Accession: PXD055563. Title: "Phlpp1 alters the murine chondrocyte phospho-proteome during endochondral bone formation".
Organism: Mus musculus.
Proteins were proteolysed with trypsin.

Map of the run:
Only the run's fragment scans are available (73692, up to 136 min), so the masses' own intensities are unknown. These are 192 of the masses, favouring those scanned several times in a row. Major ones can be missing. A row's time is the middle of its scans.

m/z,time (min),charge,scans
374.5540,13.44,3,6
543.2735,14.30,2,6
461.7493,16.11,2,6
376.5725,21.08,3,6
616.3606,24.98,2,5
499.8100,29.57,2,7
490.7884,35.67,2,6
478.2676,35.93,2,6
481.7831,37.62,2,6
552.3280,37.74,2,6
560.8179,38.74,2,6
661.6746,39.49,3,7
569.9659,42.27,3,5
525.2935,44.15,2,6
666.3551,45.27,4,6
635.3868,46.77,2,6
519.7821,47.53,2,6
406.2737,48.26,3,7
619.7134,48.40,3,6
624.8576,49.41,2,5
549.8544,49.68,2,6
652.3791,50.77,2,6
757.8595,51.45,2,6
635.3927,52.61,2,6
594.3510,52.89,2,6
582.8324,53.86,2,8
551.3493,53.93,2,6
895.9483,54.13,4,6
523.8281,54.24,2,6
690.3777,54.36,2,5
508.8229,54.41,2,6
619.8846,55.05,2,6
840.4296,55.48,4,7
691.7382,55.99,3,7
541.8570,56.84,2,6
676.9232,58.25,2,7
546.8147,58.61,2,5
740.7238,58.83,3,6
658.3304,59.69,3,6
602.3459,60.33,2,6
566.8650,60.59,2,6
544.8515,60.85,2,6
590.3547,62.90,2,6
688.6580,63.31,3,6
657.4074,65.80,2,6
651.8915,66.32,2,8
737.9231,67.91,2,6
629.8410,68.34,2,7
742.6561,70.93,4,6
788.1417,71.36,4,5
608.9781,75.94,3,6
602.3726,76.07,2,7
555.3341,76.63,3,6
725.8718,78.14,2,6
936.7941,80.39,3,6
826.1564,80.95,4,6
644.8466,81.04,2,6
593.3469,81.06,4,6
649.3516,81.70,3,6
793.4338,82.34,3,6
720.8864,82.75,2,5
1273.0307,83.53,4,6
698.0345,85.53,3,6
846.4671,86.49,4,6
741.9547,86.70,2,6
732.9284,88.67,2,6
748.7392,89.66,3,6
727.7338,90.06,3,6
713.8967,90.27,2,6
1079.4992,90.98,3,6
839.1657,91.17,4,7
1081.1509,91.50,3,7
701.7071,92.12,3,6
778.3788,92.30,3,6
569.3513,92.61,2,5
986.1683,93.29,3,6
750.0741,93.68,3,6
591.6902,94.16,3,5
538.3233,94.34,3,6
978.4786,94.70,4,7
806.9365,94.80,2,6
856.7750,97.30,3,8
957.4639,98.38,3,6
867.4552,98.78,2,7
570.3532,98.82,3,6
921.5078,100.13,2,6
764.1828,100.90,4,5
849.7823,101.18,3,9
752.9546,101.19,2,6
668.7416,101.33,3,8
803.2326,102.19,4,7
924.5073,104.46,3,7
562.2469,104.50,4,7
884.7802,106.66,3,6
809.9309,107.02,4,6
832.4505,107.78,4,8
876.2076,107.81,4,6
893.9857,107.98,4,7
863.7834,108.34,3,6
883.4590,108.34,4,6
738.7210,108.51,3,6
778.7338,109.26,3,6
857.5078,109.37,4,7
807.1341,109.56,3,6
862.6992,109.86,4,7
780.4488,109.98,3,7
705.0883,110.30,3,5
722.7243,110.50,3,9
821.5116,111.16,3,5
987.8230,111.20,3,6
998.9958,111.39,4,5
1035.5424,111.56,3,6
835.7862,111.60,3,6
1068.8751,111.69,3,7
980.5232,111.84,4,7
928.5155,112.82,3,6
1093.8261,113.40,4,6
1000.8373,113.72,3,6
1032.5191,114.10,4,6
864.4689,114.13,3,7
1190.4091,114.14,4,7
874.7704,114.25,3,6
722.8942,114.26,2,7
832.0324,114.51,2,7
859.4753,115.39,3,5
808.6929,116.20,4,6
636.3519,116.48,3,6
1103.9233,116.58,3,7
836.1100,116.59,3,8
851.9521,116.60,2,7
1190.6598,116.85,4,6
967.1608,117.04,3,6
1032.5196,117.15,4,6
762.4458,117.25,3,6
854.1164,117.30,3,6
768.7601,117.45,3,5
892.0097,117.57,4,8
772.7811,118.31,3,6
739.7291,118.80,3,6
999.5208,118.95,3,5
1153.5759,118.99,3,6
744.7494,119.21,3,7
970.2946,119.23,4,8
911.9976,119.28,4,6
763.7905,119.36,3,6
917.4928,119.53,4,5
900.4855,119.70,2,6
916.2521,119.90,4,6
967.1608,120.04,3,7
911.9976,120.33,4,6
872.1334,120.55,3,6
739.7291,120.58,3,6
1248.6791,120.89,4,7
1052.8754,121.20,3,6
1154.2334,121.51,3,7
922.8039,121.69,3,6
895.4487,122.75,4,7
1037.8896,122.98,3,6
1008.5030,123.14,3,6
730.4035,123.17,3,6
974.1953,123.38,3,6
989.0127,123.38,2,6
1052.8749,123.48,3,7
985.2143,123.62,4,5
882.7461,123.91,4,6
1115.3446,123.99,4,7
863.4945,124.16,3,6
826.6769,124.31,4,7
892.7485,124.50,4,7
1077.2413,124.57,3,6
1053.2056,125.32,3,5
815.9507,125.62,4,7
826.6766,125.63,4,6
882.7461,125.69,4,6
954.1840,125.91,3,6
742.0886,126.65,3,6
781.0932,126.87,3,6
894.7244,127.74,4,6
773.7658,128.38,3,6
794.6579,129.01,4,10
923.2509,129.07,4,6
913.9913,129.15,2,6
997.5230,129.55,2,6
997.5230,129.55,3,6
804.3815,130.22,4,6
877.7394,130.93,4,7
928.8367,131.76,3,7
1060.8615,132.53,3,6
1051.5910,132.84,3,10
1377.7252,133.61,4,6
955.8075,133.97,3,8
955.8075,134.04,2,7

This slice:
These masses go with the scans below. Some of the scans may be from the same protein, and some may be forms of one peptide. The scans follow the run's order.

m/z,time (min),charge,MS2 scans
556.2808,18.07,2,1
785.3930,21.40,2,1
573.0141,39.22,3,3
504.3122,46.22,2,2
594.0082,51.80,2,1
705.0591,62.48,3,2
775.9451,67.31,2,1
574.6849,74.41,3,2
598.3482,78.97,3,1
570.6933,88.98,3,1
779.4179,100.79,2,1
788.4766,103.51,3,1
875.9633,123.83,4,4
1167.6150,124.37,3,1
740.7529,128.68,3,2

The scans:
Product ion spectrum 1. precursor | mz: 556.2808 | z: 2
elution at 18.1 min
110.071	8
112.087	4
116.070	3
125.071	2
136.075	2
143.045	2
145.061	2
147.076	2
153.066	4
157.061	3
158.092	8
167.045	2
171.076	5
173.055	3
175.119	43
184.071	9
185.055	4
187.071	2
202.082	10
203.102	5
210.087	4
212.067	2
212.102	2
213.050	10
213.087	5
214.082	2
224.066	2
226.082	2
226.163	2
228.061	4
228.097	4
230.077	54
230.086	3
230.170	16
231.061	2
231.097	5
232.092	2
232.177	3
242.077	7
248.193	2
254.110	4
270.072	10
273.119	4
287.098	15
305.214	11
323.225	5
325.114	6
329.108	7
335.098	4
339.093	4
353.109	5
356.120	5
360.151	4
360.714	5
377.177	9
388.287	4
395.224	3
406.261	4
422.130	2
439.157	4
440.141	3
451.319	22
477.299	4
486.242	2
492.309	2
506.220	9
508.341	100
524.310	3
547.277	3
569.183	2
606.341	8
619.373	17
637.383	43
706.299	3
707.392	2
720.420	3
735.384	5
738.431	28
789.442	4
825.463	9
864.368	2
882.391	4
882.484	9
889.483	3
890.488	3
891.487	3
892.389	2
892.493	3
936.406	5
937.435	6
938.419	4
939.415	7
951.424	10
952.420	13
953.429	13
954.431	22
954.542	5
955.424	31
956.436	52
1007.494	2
Proposed peptide: [+304.2071]-TAEESDR
Estimated probability: 0.90
Explained peaks:
  175.119 y1+
  377.177 y3+
  506.220 y4+
  706.299 y6+
  406.261 b1+
  477.299 b2+
  606.341 b3+
  735.384 b4+
  937.435 b6+
  158.092 y1-NH3+
  273.119 y2-NH3+
  360.151 y3-NH3+
  707.392 a4+
  547.277 precursor-H2O++
  112.087 immonium R-NH3
  305.214 tag ion

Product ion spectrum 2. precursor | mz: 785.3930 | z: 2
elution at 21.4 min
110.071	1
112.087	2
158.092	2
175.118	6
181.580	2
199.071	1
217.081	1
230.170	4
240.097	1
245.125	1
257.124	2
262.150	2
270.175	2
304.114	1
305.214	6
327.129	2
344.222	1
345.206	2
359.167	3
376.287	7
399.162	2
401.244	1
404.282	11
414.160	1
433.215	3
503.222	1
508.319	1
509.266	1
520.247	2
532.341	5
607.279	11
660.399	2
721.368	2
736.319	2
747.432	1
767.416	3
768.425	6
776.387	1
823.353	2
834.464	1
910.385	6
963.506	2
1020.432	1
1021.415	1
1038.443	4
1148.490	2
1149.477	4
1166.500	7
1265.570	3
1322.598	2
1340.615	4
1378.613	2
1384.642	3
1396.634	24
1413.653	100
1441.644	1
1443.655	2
Proposed peptide: [+304.2071]-VQQSSESSGNSR
Estimated probability: 0.99
Explained peaks:
  175.118 y1+
  262.150 y2+
  433.215 y4+
  520.247 y5+
  607.279 y6+
  736.319 y7+
  823.353 y8+
  910.385 y9+
  1038.443 y10+
  1166.500 y11+
  404.282 b1+
  532.341 b2+
  660.399 b3+
  747.432 b4+
  834.464 b5+
  963.506 b6+
  158.092 y1-NH3+
  245.125 y2-NH3+
  359.167 y3-NH3+
  503.222 y5-NH3+
  1020.432 y10-H2O+
  1021.415 y10-NH3+
  1148.490 y11-H2O+
  1149.477 y11-NH3+
  376.287 a1+
  776.387 precursor-H2O++
  304.114 int(SSE)
  112.087 immonium R-NH3
  305.214 tag ion

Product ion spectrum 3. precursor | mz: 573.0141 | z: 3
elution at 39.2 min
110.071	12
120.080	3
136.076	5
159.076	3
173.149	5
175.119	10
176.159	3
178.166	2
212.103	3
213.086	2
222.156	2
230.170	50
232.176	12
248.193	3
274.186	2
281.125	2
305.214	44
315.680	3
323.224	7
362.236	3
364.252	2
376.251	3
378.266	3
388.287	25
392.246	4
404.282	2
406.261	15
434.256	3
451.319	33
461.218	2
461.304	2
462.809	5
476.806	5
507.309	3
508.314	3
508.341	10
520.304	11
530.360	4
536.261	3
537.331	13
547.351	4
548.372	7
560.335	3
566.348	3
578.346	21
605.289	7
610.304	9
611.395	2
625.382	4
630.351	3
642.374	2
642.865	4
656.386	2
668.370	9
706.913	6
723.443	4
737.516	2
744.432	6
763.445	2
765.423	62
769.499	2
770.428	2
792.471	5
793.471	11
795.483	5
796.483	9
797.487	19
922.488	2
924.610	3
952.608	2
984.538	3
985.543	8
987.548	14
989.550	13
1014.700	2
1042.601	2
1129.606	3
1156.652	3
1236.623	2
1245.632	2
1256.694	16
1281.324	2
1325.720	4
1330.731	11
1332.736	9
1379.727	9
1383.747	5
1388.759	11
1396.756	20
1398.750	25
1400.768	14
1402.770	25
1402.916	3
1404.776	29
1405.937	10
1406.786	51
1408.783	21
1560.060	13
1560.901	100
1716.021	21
Proposed peptide: [+304.2071]-TNK[+304.2071]PC[+57.0215]GK[+304.2071]
Estimated probability: 0.99
Explained peaks:
  451.319 y1+
  508.341 y2+
  668.370 y3+
  765.423 y4+
  656.386 y6++
  406.261 b1+
  520.304 b2+
  952.608 b3+
  476.806 b3++
  378.266 a1+
  924.610 a3+
  305.214 tag ion

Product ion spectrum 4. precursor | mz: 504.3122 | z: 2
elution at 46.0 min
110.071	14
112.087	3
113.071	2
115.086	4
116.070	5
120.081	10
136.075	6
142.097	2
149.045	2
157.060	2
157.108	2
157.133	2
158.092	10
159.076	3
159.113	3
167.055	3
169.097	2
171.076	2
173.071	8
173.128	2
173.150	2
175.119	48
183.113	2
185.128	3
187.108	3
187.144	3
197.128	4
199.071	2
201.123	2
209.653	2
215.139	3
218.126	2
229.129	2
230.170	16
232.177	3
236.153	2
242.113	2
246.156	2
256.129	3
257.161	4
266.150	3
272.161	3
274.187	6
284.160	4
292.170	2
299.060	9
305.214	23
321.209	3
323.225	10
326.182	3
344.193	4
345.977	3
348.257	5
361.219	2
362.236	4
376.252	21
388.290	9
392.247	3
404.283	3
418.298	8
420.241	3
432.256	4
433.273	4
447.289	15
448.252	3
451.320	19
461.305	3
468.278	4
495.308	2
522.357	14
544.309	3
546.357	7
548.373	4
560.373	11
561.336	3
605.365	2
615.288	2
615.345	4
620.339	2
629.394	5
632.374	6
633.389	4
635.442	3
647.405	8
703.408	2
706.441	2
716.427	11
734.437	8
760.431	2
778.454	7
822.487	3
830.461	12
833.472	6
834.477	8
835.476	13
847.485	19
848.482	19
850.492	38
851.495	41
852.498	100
Proposed peptide: [+304.2071]-AALSSVR
Estimated probability: 0.99
Explained peaks:
  175.119 y1+
  274.187 y2+
  361.219 y3+
  448.252 y4+
  561.336 y5+
  632.374 y6+
  376.252 b1+
  447.289 b2+
  560.373 b3+
  647.405 b4+
  734.437 b5+
  157.108 y1-H2O+
  158.092 y1-NH3+
  257.161 y2-NH3+
  344.193 y3-NH3+
  544.309 y5-NH3+
  615.345 y6-NH3+
  629.394 b4-H2O+
  716.427 b5-H2O+
  348.257 a1+
  706.441 a5+
  495.308 precursor-H2O++
  272.161 int(ALS)
  112.087 immonium R-NH3
  305.214 tag ion

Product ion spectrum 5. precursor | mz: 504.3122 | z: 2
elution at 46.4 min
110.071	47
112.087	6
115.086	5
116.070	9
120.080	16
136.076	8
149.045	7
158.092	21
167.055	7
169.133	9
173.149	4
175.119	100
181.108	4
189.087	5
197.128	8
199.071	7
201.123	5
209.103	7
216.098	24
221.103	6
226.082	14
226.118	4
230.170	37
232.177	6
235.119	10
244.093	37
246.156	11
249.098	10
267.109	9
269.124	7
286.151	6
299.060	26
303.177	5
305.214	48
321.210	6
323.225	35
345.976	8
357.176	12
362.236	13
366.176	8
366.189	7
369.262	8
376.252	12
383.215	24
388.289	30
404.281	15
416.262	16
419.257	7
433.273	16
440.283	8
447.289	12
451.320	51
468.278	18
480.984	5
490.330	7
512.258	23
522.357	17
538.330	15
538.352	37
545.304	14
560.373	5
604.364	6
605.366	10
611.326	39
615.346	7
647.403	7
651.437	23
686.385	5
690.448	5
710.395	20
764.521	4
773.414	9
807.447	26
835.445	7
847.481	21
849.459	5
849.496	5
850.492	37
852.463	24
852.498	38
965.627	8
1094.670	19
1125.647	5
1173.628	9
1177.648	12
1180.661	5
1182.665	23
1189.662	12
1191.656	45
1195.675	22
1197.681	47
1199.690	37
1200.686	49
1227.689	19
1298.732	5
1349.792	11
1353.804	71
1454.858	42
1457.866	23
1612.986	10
The same precursor as scan 4 and at about the same time. Shared peaks include scan 4's b1+, b2+, b3+, b4+ and y1+.
Proposed peptide: [+304.2071]-AALSSVR
Estimated probability: 0.90
Explained peaks:
  175.119 y1+
  376.252 b1+
  447.289 b2+
  560.373 b3+
  647.403 b4+
  158.092 y1-NH3+
  615.346 y6-NH3+
  112.087 immonium R-NH3
  305.214 tag ion

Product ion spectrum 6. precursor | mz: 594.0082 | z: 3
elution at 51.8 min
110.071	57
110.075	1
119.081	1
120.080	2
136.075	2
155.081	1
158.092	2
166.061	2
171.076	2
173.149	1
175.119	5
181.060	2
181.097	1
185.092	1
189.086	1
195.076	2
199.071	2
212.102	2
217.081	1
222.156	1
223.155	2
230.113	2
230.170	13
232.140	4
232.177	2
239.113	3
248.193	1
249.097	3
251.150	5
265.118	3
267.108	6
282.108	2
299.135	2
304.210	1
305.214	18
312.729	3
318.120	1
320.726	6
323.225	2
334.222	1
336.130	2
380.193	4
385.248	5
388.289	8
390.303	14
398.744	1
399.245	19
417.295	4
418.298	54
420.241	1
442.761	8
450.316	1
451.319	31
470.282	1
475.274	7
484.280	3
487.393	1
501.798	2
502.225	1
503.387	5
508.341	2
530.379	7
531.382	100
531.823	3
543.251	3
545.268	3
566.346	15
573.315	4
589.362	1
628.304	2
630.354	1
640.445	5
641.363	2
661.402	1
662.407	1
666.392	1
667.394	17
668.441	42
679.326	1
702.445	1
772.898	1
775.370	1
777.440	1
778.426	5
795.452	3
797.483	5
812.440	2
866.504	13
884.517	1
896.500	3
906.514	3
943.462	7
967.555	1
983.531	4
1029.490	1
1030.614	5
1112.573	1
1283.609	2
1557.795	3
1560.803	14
Proposed peptide: [+304.2071]-ILHESTQTDK[+304.2071]
Estimated probability: 0.99
Explained peaks:
  451.319 y1+
  566.346 y2+
  667.394 y3+
  795.452 y4+
  896.500 y5+
  983.531 y6+
  1112.573 y7+
  418.298 b1+
  531.382 b2+
  668.441 b3+
  797.483 b4+
  399.245 b4++
  884.517 b5+
  442.761 b5++
  777.440 y4-H2O+
  778.426 y4-NH3+
  866.504 b5-H2O+
  967.555 b6-H2O+
  484.280 b6-H2O++
  390.303 a1+
  503.387 a2+
  640.445 a3+
  171.076 int(ST-H2O)
  189.086 int(ST)
  199.071 int(ES-H2O)
  212.102 int(TQ-H2O)
  217.081 int(ES)
  223.155 int(LH-CO)
  230.113 int(TQ)
  239.113 int(HE-CO)
  249.097 int(HE-H2O)
  251.150 int(LH)
  267.108 int(HE)
  380.193 int(LHE)
  110.071 immonium H
  305.214 tag ion

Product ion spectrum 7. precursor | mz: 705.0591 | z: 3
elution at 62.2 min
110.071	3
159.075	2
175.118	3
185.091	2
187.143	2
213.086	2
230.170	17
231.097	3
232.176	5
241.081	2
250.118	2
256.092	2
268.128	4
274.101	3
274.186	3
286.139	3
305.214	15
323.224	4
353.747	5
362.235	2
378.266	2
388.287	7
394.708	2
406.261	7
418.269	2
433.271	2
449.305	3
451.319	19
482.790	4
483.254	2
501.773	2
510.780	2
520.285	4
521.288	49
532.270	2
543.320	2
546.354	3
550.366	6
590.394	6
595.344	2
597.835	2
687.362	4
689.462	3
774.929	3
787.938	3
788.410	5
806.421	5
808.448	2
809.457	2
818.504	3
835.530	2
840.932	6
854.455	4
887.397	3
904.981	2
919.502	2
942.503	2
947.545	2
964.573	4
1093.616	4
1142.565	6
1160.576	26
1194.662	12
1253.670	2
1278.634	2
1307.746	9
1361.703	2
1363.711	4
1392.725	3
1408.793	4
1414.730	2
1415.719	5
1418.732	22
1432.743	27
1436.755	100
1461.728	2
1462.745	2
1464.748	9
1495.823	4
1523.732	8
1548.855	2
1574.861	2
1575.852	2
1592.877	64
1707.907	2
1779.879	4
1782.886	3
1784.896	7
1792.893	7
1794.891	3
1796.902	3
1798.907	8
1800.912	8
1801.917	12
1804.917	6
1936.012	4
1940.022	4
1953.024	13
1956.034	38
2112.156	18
Proposed peptide: [+304.2071]-TDPSTLTEEEVRK[+304.2071]
Estimated probability: 0.99
Explained peaks:
  451.319 y1+
  353.747 y3++
  835.530 y4+
  418.269 y4++
  964.573 y5+
  482.790 y5++
  1093.616 y6+
  1194.662 y7+
  597.835 y7++
  1307.746 y8+
  1408.793 y9+
  1495.823 y10+
  1592.877 y11+
  1707.907 y12+
  854.455 y12++
  406.261 b1+
  521.288 b2+
  806.421 b5+
  919.502 b6+
  1278.634 b9+
  590.394 y2-NH3+
  689.462 y3-NH3+
  818.504 y4-NH3+
  947.545 y5-NH3+
  1574.861 y11-H2O+
  1575.852 y11-NH3+
  787.938 y11-H2O++
  687.362 b4-H2O+
  788.410 b5-H2O+
  378.266 a1+
  268.128 int(PST-H2O)
  286.139 int(PST)
  305.214 tag ion

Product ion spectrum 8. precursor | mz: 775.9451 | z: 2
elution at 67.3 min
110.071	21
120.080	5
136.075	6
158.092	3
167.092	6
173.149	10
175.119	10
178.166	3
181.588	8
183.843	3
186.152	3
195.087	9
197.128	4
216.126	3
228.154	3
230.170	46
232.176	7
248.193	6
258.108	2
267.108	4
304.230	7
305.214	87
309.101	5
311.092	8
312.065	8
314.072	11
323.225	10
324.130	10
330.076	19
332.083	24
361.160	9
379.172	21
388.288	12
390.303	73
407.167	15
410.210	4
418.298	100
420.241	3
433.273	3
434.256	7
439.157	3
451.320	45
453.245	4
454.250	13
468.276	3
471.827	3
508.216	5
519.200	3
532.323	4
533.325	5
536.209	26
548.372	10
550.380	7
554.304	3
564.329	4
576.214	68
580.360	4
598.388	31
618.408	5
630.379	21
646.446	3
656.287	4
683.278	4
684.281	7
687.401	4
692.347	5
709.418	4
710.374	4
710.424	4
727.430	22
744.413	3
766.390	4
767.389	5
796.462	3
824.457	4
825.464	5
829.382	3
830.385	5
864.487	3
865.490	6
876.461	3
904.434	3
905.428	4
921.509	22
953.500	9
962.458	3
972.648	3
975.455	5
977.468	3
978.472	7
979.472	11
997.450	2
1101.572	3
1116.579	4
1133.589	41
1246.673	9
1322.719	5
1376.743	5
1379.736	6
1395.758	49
Proposed peptide: [+304.2071]-LPDGHEFK[+304.2071]
Estimated probability: 0.99
Explained peaks:
  451.320 y1+
  598.388 y2+
  727.430 y3+
  864.487 y4+
  921.509 y5+
  1133.589 y7+
  418.298 b1+
  630.379 b3+
  687.401 b4+
  824.457 b5+
  953.500 b6+
  709.418 y3-H2O+
  390.303 a1+
  796.462 a5+
  324.130 int(GHE)
  407.167 int(PDGH)
  439.157 int(DGHE)
  536.209 int(PDGHE)
  683.278 int(PDGHEF)
  110.071 immonium H
  120.080 immonium F
  305.214 tag ion

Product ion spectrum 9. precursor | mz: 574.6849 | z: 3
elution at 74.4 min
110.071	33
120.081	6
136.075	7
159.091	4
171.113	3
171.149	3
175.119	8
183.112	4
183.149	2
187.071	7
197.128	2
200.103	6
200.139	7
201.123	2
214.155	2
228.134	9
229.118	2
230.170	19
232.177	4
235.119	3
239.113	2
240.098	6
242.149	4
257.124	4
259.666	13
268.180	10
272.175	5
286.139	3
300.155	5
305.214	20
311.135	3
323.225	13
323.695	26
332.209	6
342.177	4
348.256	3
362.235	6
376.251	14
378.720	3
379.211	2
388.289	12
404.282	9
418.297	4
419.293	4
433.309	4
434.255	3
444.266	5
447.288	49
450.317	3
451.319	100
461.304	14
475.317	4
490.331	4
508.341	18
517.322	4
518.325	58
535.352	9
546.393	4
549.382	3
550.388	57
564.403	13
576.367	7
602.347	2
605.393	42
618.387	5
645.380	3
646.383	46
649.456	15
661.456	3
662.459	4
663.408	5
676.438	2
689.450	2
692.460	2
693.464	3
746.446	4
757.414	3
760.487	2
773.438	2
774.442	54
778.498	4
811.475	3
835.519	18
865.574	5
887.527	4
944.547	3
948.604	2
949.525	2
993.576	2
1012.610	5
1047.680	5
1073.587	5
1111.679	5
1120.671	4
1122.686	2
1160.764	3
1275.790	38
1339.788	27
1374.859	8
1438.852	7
Proposed peptide: [+304.2071]-AAAQQLGEVVK[+304.2071]
Estimated probability: 0.99
Explained peaks:
  451.319 y1+
  550.388 y2+
  649.456 y3+
  778.498 y4+
  835.519 y5+
  948.604 y6+
  376.251 b1+
  447.288 b2+
  518.325 b3+
  646.383 b4+
  774.442 b5+
  887.527 b6+
  944.547 b7+
  1073.587 b8+
  433.309 y1-H2O+
  760.487 y4-H2O+
  757.414 b5-NH3+
  348.256 a1+
  419.293 a2+
  490.331 a3+
  618.387 a4+
  746.446 a5+
  171.113 int(LG)
  187.071 int(GE)
  200.103 int(AQ)
  201.123 int(EV-CO)
  214.155 int(QL-CO)
  229.118 int(EV)
  242.149 int(QL)
  257.124 int(QQ)
  286.139 int(GEV)
  300.155 int(LGE)
  305.214 tag ion
Probable second peptide in the scan: [+304.2071]-K[+304.2071]QM[+15.9949]VIDVLHPGK[+304.2071] (4+), giving y2+ 508.341, y3+ 605.393, b2+ 865.574, b3+ 1012.610, b4+ 1111.679, b6+ 1339.788, b7+ 1438.852

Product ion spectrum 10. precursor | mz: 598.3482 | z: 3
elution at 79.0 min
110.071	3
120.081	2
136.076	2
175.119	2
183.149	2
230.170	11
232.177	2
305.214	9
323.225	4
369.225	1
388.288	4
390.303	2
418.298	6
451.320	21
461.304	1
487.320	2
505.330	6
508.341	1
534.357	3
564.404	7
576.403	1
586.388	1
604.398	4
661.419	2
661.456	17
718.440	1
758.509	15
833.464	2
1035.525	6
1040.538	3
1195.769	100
Proposed peptide: [+304.2071]-LSVGGDSDPPLK[+304.2071]
Estimated probability: 0.99
Explained peaks:
  451.320 y1+
  564.404 y2+
  661.456 y3+
  758.509 y4+
  418.298 b1+
  505.330 b2+
  604.398 b3+
  661.419 b4+
  718.440 b5+
  833.464 b6+
  1035.525 b8+
  487.320 b2-H2O+
  586.388 b3-H2O+
  390.303 a1+
  576.403 a3+
  305.214 tag ion

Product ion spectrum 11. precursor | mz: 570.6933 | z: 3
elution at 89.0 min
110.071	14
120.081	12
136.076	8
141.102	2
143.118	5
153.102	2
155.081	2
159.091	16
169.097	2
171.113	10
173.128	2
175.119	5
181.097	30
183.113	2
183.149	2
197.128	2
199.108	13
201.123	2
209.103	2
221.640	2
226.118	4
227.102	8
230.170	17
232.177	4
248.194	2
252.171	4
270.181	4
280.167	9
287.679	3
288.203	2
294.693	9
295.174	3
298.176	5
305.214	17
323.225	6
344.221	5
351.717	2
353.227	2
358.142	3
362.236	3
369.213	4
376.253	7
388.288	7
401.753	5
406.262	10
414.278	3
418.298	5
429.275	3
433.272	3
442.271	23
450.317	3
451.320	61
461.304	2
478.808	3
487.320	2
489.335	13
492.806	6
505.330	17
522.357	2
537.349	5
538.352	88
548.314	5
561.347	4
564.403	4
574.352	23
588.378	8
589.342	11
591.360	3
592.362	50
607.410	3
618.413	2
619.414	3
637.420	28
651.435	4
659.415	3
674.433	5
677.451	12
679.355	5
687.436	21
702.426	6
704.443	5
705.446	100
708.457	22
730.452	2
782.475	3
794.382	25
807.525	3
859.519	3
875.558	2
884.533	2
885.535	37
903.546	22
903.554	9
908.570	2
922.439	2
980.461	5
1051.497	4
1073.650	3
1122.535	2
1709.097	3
Proposed peptide: [+304.2071]-TVSLPTVAVSK[+304.2071]
Estimated probability: 0.99
Explained peaks:
  451.320 y1+
  538.352 y2+
  637.420 y3+
  708.457 y4+
  807.525 y5+
  908.570 y6+
  406.262 b1+
  505.330 b2+
  592.362 b3+
  705.446 b4+
  903.546 b6+
  1073.650 b8+
  619.414 y3-H2O+
  487.320 b2-H2O+
  574.352 b3-H2O+
  687.436 b4-H2O+
  885.535 b6-H2O+
  677.451 a4+
  143.118 int(VA-CO)
  171.113 int(VA)
  173.128 int(SL-CO)
  181.097 int(PT-H2O)
  183.113 int(SL-H2O)
  199.108 int(PT)
  201.123 int(SL)
  270.181 int(VAV)
  280.167 int(SLP-H2O)
  298.176 int(SLP)
  369.213 int(PTVA)
  305.214 tag ion
Probable second peptide in the scan: [+304.2071]-GWMDWAAHK[+304.2071] (3+), giving b2+ 548.314, y2+ 588.378, y3+ 659.415, b3+ 679.355, y4+ 730.452, b4+ 794.382, b5+ 980.461, b6+ 1051.497, b7+ 1122.535

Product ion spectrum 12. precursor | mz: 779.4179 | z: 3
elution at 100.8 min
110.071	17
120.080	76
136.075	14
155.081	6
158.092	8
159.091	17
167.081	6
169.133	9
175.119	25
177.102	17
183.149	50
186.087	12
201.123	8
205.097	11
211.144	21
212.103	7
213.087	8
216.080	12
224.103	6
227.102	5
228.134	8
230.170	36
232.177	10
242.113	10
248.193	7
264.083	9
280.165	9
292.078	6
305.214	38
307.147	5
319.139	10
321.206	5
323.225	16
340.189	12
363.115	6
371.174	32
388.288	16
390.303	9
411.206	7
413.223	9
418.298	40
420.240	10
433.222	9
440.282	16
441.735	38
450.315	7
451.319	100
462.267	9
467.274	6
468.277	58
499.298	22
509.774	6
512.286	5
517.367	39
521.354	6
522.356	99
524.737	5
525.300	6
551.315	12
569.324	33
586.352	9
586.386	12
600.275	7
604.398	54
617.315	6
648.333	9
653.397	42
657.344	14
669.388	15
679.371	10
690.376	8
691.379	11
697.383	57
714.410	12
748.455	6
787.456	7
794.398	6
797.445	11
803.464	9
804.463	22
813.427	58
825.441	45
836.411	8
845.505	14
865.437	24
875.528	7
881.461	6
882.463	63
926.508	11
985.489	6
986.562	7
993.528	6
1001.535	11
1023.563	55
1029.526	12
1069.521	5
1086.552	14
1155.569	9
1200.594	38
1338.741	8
Proposed peptide: [+304.2071]-YTQQGFGNLPIC[+57.0215]MAK[+304.2071]
Estimated probability: 0.99
Explained peaks:
  451.319 y1+
  522.356 y2+
  653.397 y3+
  813.427 y4+
  926.508 y5+
  1023.563 y6+
  512.286 y6++
  468.277 b1+
  569.324 b2+
  697.383 b3+
  825.441 b4+
  882.463 b5+
  1029.526 b6+
  1086.552 b7+
  1200.594 b8+
  551.315 b2-H2O+
  679.371 b3-H2O+
  865.437 b5-NH3+
  1069.521 b7-NH3+
  440.282 a1+
  669.388 a3+
  797.445 a4+
  1001.535 a6+
  158.092 int(QG-CO)
  177.102 int(GF-CO)
  183.149 int(LP-CO)
  186.087 int(QG)
  205.097 int(GF)
  211.144 int(LP)
  228.134 int(NL)
  264.083 int(C[+57.0215]M-CO)
  292.078 int(C[+57.0215]M)
  319.139 int(FGN)
  363.115 int(C[+57.0215]MA)
  371.174 int(PIC[+57.0215])
  120.080 immonium F
  136.075 immonium Y
  305.214 tag ion

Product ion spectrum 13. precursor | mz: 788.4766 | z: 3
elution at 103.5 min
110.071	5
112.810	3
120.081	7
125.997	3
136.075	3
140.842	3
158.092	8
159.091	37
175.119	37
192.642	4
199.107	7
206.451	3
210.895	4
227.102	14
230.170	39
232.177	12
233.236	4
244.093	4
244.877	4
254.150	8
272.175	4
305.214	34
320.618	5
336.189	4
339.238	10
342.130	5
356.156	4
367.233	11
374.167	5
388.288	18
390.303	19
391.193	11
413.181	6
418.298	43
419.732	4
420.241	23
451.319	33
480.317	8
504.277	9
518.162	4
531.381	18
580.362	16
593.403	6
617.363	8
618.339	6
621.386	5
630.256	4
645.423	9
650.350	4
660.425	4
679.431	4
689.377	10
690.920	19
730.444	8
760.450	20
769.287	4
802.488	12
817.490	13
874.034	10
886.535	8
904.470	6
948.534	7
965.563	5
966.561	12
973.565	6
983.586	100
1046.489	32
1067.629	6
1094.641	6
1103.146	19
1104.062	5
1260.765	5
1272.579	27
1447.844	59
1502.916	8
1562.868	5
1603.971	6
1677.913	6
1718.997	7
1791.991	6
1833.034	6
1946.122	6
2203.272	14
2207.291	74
Proposed peptide: [+304.2071]-LLNDTSK[+304.2071]PVGLLLSER
Estimated probability: 0.99
Explained peaks:
  175.119 y1+
  391.193 y3+
  504.277 y4+
  617.363 y5+
  730.444 y6+
  886.535 y8+
  983.586 y9+
  1502.916 y11+
  1603.971 y12+
  802.488 y12++
  1718.997 y13+
  1833.034 y14+
  1946.122 y15+
  973.565 y15++
  418.298 b1+
  531.381 b2+
  645.423 b3+
  760.450 b4+
  948.534 b6+
  690.920 b7++
  817.490 b10++
  874.034 b11++
  158.092 y1-NH3+
  374.167 y3-NH3+
  966.561 y9-NH3+
  390.303 a1+
  254.150 int(PVG)
  367.233 int(PVGL)
  480.317 int(PVGLL)
  593.403 int(PVGLLL)
  621.386 int(TSK[+304.2071])
  305.214 tag ion

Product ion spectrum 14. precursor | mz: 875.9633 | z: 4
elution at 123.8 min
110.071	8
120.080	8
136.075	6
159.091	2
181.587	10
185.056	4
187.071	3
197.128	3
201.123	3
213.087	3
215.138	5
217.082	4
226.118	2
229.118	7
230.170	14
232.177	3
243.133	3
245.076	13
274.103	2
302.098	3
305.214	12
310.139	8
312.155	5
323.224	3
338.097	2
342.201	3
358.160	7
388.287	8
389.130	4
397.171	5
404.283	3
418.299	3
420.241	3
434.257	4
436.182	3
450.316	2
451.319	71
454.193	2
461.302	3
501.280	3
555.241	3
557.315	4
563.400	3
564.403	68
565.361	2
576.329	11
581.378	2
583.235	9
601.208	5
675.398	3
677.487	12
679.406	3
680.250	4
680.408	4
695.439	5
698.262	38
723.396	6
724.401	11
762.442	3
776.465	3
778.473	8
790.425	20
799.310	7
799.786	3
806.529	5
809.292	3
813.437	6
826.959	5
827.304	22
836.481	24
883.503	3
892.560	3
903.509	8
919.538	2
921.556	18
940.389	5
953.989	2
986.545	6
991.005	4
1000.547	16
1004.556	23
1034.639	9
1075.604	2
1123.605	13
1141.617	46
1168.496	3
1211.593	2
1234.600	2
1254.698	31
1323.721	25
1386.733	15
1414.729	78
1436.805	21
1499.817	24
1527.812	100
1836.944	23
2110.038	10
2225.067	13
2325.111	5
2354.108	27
Proposed peptide: [+304.2071]-EAGLDITHIC[+57.0215]LPPDSGEDEIIDEILK[+304.2071]
Estimated probability: 0.99
Explained peaks:
  451.319 y1+
  564.403 y2+
  677.487 y3+
  806.529 y4+
  921.556 y5+
  1034.639 y6+
  434.257 b1+
  675.398 b4+
  790.425 b5+
  903.509 b6+
  1004.556 b7+
  1141.617 b8+
  1254.698 b9+
  1414.729 b10+
  1527.812 b11+
  1836.944 b14+
  991.005 b16++
  2110.038 b17+
  2225.067 b18+
  2354.108 b19+
  565.361 y7-H2O++
  986.545 b7-H2O+
  1123.605 b8-H2O+
  1386.733 a10+
  1499.817 a11+
  187.071 int(GE)
  197.128 int(IT-H2O)
  201.123 int(LD-CO)
  213.087 int(PD)
  215.138 int(IT)
  217.082 int(ED-CO)
  229.118 int(LD)
  243.133 int(EI)
  245.076 int(ED)
  274.103 int(SGE)
  302.098 int(GED)
  310.139 int(PPD)
  342.201 int(LDI)
  358.160 int(DEI)
  389.130 int(DSGE)
  397.171 int(PPDS)
  454.193 int(PPDSG)
  583.235 int(PPDSGE)
  601.208 int(PDSGED)
  110.071 immonium H
  305.214 tag ion

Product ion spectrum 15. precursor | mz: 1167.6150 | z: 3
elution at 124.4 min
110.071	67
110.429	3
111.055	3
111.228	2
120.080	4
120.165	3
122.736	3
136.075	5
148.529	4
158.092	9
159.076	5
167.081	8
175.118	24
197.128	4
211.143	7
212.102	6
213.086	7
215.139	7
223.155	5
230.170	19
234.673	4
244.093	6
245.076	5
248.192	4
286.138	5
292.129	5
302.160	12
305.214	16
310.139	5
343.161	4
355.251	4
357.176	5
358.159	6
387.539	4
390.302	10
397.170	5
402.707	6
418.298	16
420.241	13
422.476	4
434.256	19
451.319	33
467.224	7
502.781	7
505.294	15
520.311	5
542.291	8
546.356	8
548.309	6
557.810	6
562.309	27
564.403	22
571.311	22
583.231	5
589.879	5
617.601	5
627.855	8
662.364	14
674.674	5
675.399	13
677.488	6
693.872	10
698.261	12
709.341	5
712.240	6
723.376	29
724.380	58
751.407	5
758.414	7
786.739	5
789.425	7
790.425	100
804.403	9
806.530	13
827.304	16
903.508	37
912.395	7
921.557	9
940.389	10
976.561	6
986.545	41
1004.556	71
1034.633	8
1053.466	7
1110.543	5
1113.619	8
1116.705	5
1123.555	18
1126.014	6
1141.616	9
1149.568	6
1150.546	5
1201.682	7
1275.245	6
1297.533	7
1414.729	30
The same neutral mass as scan 14, at another charge. Recurring here: scan 14's b8+, b10+, y1+, y2+, y3+, y4+, y5+ and y6+.
Proposed peptide: [+304.2071]-EAGLDITHIC[+57.0215]LPPDSGEDEIIDEILK[+304.2071]
Estimated probability: 0.99
Explained peaks:
  451.319 y1+
  564.403 y2+
  677.488 y3+
  806.530 y4+
  921.557 y5+
  1034.633 y6+
  789.425 y11++
  434.256 b1+
  505.294 b2+
  562.309 b3+
  675.399 b4+
  790.425 b5+
  903.508 b6+
  1004.556 b7+
  1141.616 b8+
  571.311 b8++
  627.855 b9++
  1414.729 b10+
  986.545 b7-H2O+
  976.561 a7+
  1113.619 a8+
  197.128 int(IT-H2O)
  211.143 int(LP)
  213.086 int(PD)
  215.139 int(IT)
  245.076 int(ED)
  286.138 int(GLD)
  310.139 int(PPD)
  357.176 int(AGLD)
  358.159 int(DEI)
  397.170 int(PPDS)
  467.224 int(DITH)
  583.231 int(PPDSGE)
  110.071 immonium H
  305.214 tag ion

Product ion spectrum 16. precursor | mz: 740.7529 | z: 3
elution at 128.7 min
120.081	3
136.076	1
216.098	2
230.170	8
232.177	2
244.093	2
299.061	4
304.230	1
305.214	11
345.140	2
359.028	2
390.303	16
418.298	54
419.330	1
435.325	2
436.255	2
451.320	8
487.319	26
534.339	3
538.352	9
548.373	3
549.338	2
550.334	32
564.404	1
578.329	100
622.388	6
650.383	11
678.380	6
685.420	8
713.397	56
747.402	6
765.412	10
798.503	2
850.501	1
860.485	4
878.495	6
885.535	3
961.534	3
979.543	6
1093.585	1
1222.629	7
Proposed peptide: [+304.2071]-MLESITNELSLFSK[+304.2071]
Estimated probability: 0.99
Explained peaks:
  451.320 y1+
  538.352 y2+
  685.420 y3+
  798.503 y4+
  885.535 y5+
  436.255 b1+
  549.338 b2+
  678.380 b3+
  765.412 b4+
  878.495 b5+
  979.543 b6+
  1093.585 b7+
  1222.629 b8+
  747.402 b4-H2O+
  860.485 b5-H2O+
  961.534 b6-H2O+
  650.383 a3+
  850.501 a5+
  345.140 int(TNE)
  120.081 immonium F
  305.214 tag ion

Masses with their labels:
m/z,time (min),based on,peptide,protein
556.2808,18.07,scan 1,[+304.2071]-TAEESDR,Afdn
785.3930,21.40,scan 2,[+304.2071]-VQQSSESSGNSR,Zc3h11a
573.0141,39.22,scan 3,[+304.2071]-TNK[+304.2071]PC[+57.0215]GK[+304.2071],Bccip
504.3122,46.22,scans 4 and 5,[+304.2071]-AALSSVR,Zc3h11a
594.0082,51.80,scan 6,[+304.2071]-ILHESTQTDK[+304.2071],Mthfd1l
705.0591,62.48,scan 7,[+304.2071]-TDPSTLTEEEVRK[+304.2071],Mthfd1l
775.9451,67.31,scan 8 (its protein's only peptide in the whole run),[+304.2071]-LPDGHEFK[+304.2071],Lgals1 (rests on one peptide)
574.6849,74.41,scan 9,[+304.2071]-AAAQQLGEVVK[+304.2071],Btaf1
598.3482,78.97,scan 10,[+304.2071]-LSVGGDSDPPLK[+304.2071],Zc3h11a
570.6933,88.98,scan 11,[+304.2071]-TVSLPTVAVSK[+304.2071],Zc3h11a
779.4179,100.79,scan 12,[+304.2071]-YTQQGFGNLPIC[+57.0215]MAK[+304.2071],Mthfd1l
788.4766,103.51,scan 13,[+304.2071]-LLNDTSK[+304.2071]PVGLLLSER,Bccip
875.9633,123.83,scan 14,[+304.2071]-EAGLDITHIC[+57.0215]LPPDSGEDEIIDEILK[+304.2071],Mthfd1l
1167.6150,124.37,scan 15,[+304.2071]-EAGLDITHIC[+57.0215]LPPDSGEDEIIDEILK[+304.2071],Mthfd1l
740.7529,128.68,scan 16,[+304.2071]-MLESITNELSLFSK[+304.2071],Edc3

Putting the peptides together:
- Scans 2, 4, 5, 10 and 11: 4 peptides of Zinc finger CCCH domain-containing protein 11A (Zc3h11a, Q6NZF1). These scans cover residues 288-299, 419-429, 461-472 and 558-564 of its 792 residues.
- Scans 3 and 13: 2 peptides of BRCA2 and CDKN1A-interacting protein (Bccip, Q9CWI3). These scans cover residues 170-185 and 211-217 of its 316 residues.
- Scans 6, 7, 12, 14 and 15: 4 peptides of Monofunctional C1-tetrahydrofolate synthase, mitochondrial (Mthfd1l, Q3V3R1). These scans cover residues 120-145, 506-515, 547-559 and 894-908 of its 977 residues.